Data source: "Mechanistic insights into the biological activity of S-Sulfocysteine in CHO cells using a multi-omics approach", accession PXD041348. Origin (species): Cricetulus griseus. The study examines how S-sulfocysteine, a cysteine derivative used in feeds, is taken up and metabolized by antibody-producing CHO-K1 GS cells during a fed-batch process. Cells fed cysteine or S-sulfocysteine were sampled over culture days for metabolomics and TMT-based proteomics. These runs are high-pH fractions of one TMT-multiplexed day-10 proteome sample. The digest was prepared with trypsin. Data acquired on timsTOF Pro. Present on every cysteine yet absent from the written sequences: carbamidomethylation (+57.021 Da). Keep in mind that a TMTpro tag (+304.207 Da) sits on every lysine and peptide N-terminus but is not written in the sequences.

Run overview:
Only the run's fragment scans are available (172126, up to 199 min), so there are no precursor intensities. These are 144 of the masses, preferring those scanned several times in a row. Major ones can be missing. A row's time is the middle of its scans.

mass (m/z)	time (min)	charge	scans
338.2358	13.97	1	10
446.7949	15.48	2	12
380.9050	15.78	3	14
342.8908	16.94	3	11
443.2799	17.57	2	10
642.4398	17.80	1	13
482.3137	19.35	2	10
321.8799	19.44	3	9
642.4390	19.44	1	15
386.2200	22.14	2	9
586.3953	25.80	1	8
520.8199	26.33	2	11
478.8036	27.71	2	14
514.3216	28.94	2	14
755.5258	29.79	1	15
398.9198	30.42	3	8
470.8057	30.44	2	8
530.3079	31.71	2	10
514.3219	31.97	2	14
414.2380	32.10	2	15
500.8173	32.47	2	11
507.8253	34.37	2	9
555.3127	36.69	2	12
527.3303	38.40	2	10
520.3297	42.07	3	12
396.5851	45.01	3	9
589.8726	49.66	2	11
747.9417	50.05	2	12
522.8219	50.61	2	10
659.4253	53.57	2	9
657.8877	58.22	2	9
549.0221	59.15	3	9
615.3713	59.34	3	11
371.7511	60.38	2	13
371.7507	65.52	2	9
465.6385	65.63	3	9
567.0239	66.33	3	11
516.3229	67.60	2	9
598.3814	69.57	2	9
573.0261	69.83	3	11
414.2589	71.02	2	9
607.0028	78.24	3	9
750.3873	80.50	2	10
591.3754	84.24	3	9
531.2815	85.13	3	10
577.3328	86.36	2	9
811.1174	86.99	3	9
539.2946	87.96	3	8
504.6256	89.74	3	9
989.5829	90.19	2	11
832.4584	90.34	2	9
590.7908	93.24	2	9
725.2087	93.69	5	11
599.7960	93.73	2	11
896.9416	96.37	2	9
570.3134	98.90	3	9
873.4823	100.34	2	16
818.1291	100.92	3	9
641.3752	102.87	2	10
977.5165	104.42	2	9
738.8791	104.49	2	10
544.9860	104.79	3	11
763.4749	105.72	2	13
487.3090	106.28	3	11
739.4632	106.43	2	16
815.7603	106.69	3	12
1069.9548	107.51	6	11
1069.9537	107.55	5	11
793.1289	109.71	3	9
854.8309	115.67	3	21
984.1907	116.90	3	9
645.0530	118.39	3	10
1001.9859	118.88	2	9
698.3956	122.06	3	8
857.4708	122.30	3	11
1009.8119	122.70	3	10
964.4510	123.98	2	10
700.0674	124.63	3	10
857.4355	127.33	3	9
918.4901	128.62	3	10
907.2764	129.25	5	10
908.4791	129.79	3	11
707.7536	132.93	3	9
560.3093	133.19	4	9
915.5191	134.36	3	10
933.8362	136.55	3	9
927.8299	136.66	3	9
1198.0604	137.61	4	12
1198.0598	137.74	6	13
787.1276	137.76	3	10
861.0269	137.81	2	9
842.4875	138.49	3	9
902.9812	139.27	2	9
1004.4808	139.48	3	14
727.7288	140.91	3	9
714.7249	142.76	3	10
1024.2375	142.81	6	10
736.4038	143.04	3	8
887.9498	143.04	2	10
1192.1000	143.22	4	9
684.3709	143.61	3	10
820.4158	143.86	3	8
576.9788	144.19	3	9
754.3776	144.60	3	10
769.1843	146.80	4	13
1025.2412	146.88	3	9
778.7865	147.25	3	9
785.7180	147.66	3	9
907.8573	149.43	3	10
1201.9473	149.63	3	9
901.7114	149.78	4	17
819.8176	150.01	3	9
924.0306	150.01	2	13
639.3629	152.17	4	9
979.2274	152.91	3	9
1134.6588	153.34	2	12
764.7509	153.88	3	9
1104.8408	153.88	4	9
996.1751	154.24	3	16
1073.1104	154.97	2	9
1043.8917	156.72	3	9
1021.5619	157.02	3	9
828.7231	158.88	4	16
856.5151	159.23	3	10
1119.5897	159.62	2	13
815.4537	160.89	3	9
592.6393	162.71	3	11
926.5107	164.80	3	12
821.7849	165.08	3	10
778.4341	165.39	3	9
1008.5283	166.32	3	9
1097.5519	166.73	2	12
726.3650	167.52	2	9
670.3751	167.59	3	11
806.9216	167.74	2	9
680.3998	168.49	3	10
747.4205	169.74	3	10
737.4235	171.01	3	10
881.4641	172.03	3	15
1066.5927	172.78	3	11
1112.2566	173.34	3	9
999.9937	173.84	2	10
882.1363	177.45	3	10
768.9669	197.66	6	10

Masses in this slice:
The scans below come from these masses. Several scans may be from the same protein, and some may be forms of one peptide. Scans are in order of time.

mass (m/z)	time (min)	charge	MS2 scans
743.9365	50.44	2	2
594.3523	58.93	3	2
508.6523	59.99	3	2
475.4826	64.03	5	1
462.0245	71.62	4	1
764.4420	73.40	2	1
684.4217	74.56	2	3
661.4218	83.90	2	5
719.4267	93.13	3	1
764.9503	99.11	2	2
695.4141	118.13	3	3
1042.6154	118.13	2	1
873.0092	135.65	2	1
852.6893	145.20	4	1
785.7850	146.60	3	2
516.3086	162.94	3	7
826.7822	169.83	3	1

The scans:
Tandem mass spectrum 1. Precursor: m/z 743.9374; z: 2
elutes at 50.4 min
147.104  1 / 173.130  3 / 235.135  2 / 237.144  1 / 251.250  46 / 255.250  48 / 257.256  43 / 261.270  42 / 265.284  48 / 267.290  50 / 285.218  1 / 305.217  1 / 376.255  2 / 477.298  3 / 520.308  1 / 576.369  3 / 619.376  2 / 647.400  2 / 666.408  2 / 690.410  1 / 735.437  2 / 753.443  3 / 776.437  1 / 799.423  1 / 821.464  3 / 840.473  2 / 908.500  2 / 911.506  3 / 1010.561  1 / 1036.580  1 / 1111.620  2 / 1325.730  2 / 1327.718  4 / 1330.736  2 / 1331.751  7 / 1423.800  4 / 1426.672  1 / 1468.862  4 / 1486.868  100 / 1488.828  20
Ranked matches:
* ATVASSSQK, highly likely
From: Septin-9 (Septin9, A0A9J7JUL8)
Assignments:
* 1486.868 = precursor
* 821.464 = b6
* 753.443 = y4
* 911.506 = y6
* 477.298 = b2
* 576.369 = b3
* 647.400 = b4
* 840.473 = y5
* 666.408 = y3
* 376.255 = b1
* 735.437 = precursor-NH3 2+
* 1111.620 = y8
* 908.500 = b7
* 1036.580 = b8
* 1010.561 = y7

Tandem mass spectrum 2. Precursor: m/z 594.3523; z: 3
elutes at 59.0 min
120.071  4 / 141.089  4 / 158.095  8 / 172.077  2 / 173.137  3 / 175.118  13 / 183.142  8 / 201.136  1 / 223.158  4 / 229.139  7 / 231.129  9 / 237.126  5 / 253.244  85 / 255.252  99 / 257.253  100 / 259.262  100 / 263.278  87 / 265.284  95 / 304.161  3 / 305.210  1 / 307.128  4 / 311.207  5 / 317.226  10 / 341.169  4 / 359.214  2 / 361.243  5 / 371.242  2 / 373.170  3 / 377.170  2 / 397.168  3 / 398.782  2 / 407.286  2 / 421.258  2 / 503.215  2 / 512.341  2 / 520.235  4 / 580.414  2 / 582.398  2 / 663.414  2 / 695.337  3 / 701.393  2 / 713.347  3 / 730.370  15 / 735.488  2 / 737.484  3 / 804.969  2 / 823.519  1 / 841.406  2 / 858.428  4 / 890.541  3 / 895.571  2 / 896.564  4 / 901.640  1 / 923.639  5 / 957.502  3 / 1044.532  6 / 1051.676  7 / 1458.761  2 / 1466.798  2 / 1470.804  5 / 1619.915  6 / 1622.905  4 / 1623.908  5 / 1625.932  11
Ranked matches:
* KSVQPISEER, highly likely
From: Septin-9 (Septin9, A0A9J7JUL8)
Assignments:
* 730.370 = y6
* 175.118 = y1
* 158.095 = y1-NH3
* 1051.676 = b4
* 1044.532 = y9
* 520.235 = y4
* 858.428 = y7
* 304.161 = y2
* 713.347 = y6-NH3
* 957.502 = y8
* 841.406 = y7-NH3
* 503.215 = y4-NH3

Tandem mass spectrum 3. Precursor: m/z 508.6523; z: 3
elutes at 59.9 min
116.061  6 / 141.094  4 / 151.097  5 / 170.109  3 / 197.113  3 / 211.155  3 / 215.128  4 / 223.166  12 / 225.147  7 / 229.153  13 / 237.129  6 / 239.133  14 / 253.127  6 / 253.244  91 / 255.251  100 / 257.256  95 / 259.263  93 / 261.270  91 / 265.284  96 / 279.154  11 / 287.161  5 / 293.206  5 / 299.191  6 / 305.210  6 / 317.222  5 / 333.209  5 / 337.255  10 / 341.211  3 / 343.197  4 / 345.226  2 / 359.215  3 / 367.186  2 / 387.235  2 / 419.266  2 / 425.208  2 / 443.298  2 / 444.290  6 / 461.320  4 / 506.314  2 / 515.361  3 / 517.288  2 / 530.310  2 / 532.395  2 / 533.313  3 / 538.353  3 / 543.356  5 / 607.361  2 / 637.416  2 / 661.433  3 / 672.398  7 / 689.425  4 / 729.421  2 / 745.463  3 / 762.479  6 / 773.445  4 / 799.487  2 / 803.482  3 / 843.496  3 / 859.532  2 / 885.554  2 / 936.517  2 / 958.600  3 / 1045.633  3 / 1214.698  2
Ranked matches:
* RVETPVSK, highly likely
From: Septin-9 (Septin9, A0A9J7JUL8)
Assignments:
* 672.398 = b3-NH3
* 762.479 = precursor 2+
* 543.356 = b2-NH3
* 773.445 = b4-NH3
* 689.425 = b3
* 461.320 = b1
* 1045.633 = y7-H2O
* 538.353 = y2
* 661.433 = a3
* 637.416 = y3
* 387.235 = b4-NH3 2+
* 532.395 = a2

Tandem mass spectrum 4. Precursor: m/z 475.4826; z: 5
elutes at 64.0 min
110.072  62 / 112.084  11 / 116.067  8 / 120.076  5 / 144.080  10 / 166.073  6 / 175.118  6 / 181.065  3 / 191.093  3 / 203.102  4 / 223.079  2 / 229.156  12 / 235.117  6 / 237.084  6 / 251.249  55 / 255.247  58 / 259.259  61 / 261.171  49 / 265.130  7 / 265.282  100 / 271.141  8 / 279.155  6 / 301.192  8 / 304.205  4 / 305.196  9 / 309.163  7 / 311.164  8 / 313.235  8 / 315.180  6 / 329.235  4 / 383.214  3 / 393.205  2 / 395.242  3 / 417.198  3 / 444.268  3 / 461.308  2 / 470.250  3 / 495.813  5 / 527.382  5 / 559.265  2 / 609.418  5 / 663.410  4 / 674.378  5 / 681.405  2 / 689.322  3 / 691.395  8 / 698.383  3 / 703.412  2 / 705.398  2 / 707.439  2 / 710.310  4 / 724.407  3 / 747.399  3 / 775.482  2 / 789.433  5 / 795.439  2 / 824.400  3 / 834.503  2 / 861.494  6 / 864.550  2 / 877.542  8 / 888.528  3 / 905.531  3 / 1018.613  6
Ranked matches:
* RTEITIVKPQESAHR, almost certain
From: Septin-9 (Septin9, A0A9J7JUL8)
Assignments:
* 110.072 = imm. H
* 877.542 = a5
* 691.395 = b3
* 175.118 = y1
* 1018.613 = b6
* 674.378 = b3-NH3
* 663.410 = a3
* 710.310 = y6-NH3
* 444.268 = b5-H2O 2+
* 888.528 = b5-NH3
* 905.531 = b5
* 470.250 = y4
* 824.400 = y7
* 383.214 = y3
* 461.308 = b1
* 775.482 = b8 2+

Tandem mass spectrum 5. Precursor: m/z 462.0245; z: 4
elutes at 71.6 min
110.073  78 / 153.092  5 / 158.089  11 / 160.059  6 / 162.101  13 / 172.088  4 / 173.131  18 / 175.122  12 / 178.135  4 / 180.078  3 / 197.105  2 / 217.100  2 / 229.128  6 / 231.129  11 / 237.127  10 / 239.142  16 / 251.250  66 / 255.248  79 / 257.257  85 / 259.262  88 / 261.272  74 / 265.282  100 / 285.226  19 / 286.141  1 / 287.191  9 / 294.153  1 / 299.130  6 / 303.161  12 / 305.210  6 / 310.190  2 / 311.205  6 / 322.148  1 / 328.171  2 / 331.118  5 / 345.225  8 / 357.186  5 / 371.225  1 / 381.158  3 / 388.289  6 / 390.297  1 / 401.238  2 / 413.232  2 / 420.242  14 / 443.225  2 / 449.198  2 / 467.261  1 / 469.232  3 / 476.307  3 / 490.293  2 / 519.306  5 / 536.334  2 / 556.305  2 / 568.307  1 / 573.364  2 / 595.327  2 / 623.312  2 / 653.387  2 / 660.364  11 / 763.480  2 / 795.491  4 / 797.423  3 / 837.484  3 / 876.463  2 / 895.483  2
Ranked matches:
* DVKPHSLDGLR, almost certain
From: Transmembrane 9 superfamily member (Tm9sf1, G3HDD7)
Assignments:
* 110.073 = imm. H
* 420.242 = b1
* 175.122 = y1
* 660.364 = y6
* 345.225 = y3
* 519.306 = b2
* 476.307 = b3 2+
* 797.423 = y7
* 443.225 = y4-NH3
* 556.305 = y5-NH3
* 876.463 = y8-H2O

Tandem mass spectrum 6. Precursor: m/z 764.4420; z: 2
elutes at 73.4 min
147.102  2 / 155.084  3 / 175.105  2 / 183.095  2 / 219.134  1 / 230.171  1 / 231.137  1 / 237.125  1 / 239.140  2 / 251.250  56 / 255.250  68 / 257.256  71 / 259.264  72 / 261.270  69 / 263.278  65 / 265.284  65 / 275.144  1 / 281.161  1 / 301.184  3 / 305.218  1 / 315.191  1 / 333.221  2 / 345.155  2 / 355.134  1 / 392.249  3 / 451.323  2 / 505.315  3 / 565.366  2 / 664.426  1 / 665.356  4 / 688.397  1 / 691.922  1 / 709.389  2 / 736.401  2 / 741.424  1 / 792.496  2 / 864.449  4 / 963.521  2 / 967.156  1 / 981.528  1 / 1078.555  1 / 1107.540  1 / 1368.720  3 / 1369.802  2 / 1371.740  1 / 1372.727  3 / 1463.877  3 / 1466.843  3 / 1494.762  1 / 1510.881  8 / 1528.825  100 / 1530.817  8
Ranked matches:
* SICAQVNK, highly likely
From: Caspase-8 (Casp8, B2CMK5)
Assignments:
* 864.449 = b5
* 665.356 = b3
* 392.249 = b1
* 792.496 = y4
* 565.366 = y2
* 963.521 = b6
* 736.401 = b4
* 451.323 = y1
* 664.426 = y3
* 305.218 = whole tag

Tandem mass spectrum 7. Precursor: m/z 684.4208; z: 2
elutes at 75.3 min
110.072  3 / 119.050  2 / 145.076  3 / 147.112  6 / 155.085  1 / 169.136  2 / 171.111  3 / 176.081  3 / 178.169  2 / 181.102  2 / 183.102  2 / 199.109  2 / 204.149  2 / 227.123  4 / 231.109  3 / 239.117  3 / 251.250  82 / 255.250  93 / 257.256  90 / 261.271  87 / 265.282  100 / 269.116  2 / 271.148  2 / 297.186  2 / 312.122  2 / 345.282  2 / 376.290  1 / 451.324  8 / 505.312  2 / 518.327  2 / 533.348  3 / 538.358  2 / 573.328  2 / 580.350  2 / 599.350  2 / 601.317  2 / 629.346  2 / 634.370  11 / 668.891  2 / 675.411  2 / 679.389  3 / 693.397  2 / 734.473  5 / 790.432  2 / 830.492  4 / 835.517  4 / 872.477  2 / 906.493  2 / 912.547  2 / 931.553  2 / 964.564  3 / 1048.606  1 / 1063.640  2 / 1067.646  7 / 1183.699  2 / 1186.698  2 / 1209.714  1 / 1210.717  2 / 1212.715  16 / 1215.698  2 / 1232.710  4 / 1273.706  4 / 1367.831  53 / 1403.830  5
Ranked matches:
* VETPVSK, more likely than not
From: Septin-9 (Septin9, A0A9J7JUL8), if the peptide is right
Assignments:
* 1367.831 = precursor
* 634.370 = b3
* 451.324 = y1
* 734.473 = y4
* 830.492 = b5
* 835.517 = y5
* 964.564 = y6
* 538.358 = y2
* 675.411 = precursor-H2O 2+
* 376.290 = a1

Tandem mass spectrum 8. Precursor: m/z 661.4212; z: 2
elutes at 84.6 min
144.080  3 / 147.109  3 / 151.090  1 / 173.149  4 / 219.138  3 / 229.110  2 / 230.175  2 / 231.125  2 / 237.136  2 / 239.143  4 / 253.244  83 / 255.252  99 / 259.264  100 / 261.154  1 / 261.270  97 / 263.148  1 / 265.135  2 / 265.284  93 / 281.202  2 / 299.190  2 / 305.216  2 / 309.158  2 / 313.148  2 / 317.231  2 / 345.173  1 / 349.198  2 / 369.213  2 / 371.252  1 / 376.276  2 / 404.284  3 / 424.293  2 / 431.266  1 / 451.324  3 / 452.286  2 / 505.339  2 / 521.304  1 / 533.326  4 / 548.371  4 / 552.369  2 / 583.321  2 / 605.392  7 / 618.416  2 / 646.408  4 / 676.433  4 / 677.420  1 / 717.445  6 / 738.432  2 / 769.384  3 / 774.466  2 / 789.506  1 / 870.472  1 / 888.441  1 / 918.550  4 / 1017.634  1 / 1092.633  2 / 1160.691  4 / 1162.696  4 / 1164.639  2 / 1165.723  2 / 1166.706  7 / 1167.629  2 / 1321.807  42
Ranked matches:
* VELAGPK, highly likely
From: Septin-9 (Septin9, A0A9J7JUL8)
Assignments:
* 605.392 = y3
* 717.445 = b4
* 533.326 = b2
* 548.371 = y2
* 918.550 = y6
* 676.433 = y4
* 646.408 = b3
* 404.284 = b1
* 451.324 = y1
* 774.466 = b5
* 305.216 = whole tag
* 618.416 = a3
* 505.339 = a2
* 789.506 = y5

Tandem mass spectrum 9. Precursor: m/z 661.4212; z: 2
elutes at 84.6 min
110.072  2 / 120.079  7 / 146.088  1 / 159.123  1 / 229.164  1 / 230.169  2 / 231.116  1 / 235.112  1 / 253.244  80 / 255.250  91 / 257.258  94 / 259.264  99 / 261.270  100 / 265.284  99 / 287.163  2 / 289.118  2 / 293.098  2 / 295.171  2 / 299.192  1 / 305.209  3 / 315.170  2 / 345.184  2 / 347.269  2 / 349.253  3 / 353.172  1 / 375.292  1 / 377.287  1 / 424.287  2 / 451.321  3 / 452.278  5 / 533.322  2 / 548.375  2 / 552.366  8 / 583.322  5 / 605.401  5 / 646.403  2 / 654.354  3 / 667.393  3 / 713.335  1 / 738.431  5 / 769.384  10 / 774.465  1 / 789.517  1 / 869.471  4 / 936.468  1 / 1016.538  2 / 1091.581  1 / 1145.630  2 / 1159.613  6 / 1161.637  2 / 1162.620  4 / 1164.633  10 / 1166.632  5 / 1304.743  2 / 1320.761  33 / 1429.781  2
Same precursor as scan 8 and at about the same time. The peaks in common include that scan's b2, b3, b5, y1, y2, y3 and y5.
Ranked matches:
* VELAGPK, highly likely
From: Septin-9 (Septin9, A0A9J7JUL8)
Assignments:
* 605.401 = y3
* 451.321 = y1
* 548.375 = y2
* 646.403 = b3
* 533.322 = b2
* 789.517 = y5
* 774.465 = b5

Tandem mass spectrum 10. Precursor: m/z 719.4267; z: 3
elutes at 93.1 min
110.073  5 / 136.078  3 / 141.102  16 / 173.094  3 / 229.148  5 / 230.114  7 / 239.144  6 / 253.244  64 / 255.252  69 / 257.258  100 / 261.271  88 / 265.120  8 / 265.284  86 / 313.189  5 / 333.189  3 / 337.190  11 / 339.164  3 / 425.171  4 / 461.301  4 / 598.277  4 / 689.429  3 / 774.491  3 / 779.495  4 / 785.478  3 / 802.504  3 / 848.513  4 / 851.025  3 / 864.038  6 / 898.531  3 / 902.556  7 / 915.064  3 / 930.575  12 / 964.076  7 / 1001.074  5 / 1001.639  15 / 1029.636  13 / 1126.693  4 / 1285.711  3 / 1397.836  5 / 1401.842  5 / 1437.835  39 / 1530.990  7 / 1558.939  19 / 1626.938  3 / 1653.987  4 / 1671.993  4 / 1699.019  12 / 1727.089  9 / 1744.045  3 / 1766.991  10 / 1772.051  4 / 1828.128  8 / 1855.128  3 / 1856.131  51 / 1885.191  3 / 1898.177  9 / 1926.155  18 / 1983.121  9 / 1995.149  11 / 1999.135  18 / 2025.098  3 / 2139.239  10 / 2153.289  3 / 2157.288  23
Ranked matches:
* RVEIQVPKPAEAPN, more likely than not
From: Septin-9 (Septin9, A0A9J7JUL8), if the peptide is right
Assignments:
* 1856.131 = b11
* 1001.639 = a6
* 1029.636 = b6
* 930.575 = b5
* 1727.089 = b10
* 1828.128 = a11
* 230.114 = y2
* 964.076 = b12 2+
* 864.038 = b10 2+
* 1126.693 = b7
* 598.277 = y6
* 689.429 = b3
* 785.478 = b4-NH3
* 802.504 = b4

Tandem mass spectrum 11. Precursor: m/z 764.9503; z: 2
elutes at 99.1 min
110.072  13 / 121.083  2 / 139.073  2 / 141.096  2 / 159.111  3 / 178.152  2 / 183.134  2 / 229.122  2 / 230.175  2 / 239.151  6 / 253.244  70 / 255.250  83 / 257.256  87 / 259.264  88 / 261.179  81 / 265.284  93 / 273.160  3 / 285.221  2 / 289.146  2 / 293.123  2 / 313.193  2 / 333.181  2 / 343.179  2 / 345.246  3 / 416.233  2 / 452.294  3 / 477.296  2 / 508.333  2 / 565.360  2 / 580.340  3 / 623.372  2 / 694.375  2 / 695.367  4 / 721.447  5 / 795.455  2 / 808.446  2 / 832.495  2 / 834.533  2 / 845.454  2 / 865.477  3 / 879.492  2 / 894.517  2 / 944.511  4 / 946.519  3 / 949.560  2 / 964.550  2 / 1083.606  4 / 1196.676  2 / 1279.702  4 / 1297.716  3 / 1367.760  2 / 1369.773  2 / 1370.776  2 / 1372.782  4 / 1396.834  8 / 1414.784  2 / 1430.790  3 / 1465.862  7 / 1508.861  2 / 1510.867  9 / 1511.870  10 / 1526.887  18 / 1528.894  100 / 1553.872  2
Ranked matches:
* FQDLGVKN, highly likely
From: Septin-9 (Septin9, A0A9J7JUL8)
Assignments:
* 1528.894 = precursor
* 1396.834 = b7
* 721.447 = y4
* 695.367 = b3
* 580.340 = b2
* 865.477 = b5
* 946.519 = b6-H2O
* 808.446 = b4
* 964.550 = b6
* 834.533 = y5
* 949.560 = y6
* 565.360 = y2

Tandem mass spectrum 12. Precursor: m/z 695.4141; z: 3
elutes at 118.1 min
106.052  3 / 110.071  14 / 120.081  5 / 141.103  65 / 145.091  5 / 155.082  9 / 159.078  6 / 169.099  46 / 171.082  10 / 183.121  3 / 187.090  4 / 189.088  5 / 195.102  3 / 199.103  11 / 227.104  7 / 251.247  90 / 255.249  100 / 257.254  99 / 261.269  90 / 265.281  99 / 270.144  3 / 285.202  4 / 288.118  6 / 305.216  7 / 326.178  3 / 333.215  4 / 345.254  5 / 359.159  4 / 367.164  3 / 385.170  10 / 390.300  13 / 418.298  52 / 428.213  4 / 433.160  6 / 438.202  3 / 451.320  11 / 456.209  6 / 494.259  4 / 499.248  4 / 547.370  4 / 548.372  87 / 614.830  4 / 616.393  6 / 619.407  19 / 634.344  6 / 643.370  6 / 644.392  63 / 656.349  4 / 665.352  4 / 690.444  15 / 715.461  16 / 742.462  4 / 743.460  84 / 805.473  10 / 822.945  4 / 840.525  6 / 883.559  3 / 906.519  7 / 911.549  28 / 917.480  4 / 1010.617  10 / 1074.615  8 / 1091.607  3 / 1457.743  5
Ranked matches:
* IPEVPAVPATDAAPK, almost certain
From: Septin-9 (Septin9, A0A9J7JUL8)
Assignments:
* 548.372 = y2
* 743.460 = b4
* 644.392 = b3
* 418.298 = b1
* 911.549 = b6
* 619.407 = y3
* 715.461 = a4
* 690.444 = y4
* 390.300 = a1
* 451.320 = y1
* 805.473 = y5
* 385.170 = internal PATD
* 1010.617 = b7
* 1074.615 = y8
* 305.216 = whole tag
* 906.519 = y6
* 616.393 = a3
* 456.209 = internal PATDA
* 288.118 = internal ATD
* 494.259 = internal PEVPA
* 883.559 = a6
* 270.144 = internal PAT

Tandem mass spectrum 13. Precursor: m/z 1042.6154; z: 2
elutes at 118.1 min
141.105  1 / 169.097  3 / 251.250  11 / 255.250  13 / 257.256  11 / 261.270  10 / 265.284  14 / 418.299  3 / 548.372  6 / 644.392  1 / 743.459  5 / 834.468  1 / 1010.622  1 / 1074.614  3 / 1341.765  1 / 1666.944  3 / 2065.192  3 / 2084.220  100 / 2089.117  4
The same neutral mass as scan 12, at another charge and at about the same time. Shared peaks include that scan's b1, b3, b4, b7, y2 and y8.
Ranked matches:
* IPEVPAVPATDAAPK, highly likely
From: Septin-9 (Septin9, A0A9J7JUL8)
Assignments:
* 2084.220 = precursor
* 548.372 = y2
* 743.459 = b4
* 418.299 = b1
* 1074.614 = y8
* 1666.944 = y14
* 1341.765 = y11
* 644.392 = b3
* 1010.622 = b7

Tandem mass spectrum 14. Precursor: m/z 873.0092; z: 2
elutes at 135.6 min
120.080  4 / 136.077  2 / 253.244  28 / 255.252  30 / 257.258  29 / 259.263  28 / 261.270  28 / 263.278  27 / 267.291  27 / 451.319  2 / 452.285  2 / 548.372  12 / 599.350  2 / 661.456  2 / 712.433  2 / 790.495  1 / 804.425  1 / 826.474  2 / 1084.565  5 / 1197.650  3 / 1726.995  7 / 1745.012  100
Ranked matches:
* FFLNEEIPK, highly likely
From: Caspase-8 (Casp8, B2CMK5)
Assignments:
* 1745.012 = precursor
* 548.372 = y2
* 1084.565 = b6
* 120.080 = imm. F
* 1197.650 = b7
* 452.285 = b1
* 712.433 = b3
* 599.350 = b2
* 661.456 = y3
* 826.474 = b4
* 451.319 = y1
* 790.495 = y4

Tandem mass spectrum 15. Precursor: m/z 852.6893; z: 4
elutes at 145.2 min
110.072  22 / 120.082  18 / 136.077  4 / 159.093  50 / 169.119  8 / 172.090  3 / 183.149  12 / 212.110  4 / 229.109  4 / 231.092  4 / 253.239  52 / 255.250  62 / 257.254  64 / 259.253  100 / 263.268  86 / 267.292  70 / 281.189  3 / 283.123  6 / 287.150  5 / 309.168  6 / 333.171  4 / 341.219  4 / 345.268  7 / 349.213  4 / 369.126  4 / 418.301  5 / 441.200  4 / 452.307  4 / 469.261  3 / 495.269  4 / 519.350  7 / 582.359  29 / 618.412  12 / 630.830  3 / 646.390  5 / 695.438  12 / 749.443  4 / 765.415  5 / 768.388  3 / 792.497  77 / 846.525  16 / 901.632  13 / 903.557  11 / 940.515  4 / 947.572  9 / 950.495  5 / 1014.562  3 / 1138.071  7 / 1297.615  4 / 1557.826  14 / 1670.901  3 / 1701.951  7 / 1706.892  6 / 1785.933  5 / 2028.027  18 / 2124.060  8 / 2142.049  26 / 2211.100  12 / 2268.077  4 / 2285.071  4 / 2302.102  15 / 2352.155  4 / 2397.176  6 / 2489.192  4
Ranked matches:
* LTVIDTPGFGDHINNENCWQPIMK, almost certain
From: Septin-9 (Septin9, A0A9J7JUL8)
Assignments:
* 792.497 = y4
* 159.093 = imm. W
* 582.359 = y2
* 2142.049 = b17
* 110.072 = imm. H
* 2028.027 = b16
* 120.082 = imm. F
* 846.525 = b5
* 2302.102 = b18
* 1557.826 = b12
* 695.438 = y3
* 618.412 = b3
* 947.572 = b6
* 2124.060 = b17-H2O
* 519.350 = b2
* 418.301 = b1
* 2285.071 = b18-NH3
* 1670.901 = b13

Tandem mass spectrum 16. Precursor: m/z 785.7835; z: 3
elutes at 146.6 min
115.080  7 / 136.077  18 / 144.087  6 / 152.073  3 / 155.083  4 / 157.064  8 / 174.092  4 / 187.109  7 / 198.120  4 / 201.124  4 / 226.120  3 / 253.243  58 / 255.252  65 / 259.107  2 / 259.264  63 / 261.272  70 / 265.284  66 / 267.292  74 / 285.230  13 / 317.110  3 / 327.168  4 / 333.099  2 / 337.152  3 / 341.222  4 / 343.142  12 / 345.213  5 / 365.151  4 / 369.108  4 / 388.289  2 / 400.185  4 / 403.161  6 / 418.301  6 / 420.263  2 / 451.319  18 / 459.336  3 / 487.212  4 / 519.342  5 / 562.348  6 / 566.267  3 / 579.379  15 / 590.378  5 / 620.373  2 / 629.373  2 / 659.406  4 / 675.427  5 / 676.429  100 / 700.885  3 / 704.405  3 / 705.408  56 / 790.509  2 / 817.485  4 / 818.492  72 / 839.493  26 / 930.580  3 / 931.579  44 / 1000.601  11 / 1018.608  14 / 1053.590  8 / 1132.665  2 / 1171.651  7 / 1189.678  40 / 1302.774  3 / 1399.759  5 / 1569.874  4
Ranked matches:
* ITADLLSNGIDVYPQK, almost certain
From: Septin-9 (Septin9, A0A9J7JUL8)
Assignments:
* 676.429 = y3
* 818.492 = b5
* 705.408 = b4
* 931.579 = b6
* 1189.678 = b9
* 839.493 = y4
* 136.077 = imm. Y
* 451.319 = y1
* 579.379 = y2
* 1018.608 = b7
* 1000.601 = b7-H2O
* 1053.590 = y6
* 1171.651 = b9-H2O
* 418.301 = b1
* 562.348 = y2-NH3
* 1399.759 = b11-H2O
* 590.378 = b3
* 519.342 = b2
* 659.406 = y3-NH3
* 201.124 = internal LS
* 400.185 = internal NGID
* 226.120 = internal PQ
* 1302.774 = b10
* 1132.665 = b8

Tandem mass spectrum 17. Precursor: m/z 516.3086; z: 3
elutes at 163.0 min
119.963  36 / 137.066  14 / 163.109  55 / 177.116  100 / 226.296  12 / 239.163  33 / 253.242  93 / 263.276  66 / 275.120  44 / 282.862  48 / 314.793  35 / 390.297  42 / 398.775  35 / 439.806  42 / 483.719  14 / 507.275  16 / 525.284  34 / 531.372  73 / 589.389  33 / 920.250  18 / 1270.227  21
Ranked matches: none found

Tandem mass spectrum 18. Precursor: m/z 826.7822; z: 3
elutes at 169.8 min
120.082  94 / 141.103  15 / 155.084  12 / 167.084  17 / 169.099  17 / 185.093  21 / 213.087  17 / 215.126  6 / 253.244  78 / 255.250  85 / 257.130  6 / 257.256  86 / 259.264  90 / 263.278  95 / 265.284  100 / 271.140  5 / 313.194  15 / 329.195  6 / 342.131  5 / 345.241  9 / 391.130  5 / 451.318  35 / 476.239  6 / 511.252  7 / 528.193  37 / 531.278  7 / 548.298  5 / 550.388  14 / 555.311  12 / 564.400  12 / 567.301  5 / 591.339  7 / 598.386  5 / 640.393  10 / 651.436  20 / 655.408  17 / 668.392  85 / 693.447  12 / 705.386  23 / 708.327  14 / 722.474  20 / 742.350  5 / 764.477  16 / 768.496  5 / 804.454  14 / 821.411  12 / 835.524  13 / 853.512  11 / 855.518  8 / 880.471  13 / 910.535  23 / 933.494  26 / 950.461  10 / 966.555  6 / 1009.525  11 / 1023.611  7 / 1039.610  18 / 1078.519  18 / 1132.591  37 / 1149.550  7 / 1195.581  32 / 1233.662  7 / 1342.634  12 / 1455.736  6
Ranked matches:
* SYIPDEADFLLGMATVK, almost certain
From: Caspase-8 (Casp8, B2CMK5)
Assignments:
* 120.082 = imm. F
* 668.392 = b3
* 528.193 = internal PDEAD
* 451.318 = y1
* 1195.581 = b8
* 910.535 = y6
* 651.436 = y3
* 722.474 = y4
* 550.388 = y2
* 880.471 = b5
* 555.311 = b2
* 1342.634 = b9
* 853.512 = y5
* 1009.525 = b6
* 640.393 = a3
* 1023.611 = y7
* 1455.736 = b10
* 342.131 = internal PDE
Probably mixed in: NATNVEQAFMTMAAEIK (3+, m/z 826.44): y2 564.400, b3 591.339, y3 693.447, b4 705.386, b5 804.454, y5 835.524, b6 933.494, y6 966.555, b8 1132.591

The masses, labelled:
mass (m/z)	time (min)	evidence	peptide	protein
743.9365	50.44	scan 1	ATVASSSQK	Septin9
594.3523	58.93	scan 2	KSVQPISEER	Septin9
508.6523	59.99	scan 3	RVETPVSK	Septin9
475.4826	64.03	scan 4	RTEITIVKPQESAHR	Septin9
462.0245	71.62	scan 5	DVKPHSLDGLR	Tm9sf1
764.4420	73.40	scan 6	SICAQVNK	Casp8
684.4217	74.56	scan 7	VETPVSK (uncertain)	Septin9, if the peptide is right
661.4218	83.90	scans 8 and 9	VELAGPK	Septin9
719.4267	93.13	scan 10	RVEIQVPKPAEAPN (uncertain)	Septin9, if the peptide is right
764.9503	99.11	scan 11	FQDLGVKN	Septin9
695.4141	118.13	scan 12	IPEVPAVPATDAAPK	Septin9
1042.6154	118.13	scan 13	IPEVPAVPATDAAPK	Septin9
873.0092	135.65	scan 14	FFLNEEIPK	Casp8
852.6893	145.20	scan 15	LTVIDTPGFGDHINNENCWQPIMK	Septin9
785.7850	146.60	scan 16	ITADLLSNGIDVYPQK	Septin9
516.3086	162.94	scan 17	unlabelled	-
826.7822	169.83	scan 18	SYIPDEADFLLGMATVK	Casp8

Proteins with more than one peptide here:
- Scans 1, 2, 3, 4, 8, 9, 11, 12, 13, 15 and 16: 9 peptides of Septin-9 (Septin9, A0A9J7JUL8). These scans cover residues 76-92, 115-121, 172-209, 346-355, 378-401 and 481-496 of its 606 residues. Scans 7 and 10 may belong here too.
- Scans 6, 14 and 18: 3 peptides of Caspase-8 (Casp8, B2CMK5). These scans cover residues 122-130, 163-170 and 393-409 of its 481 residues.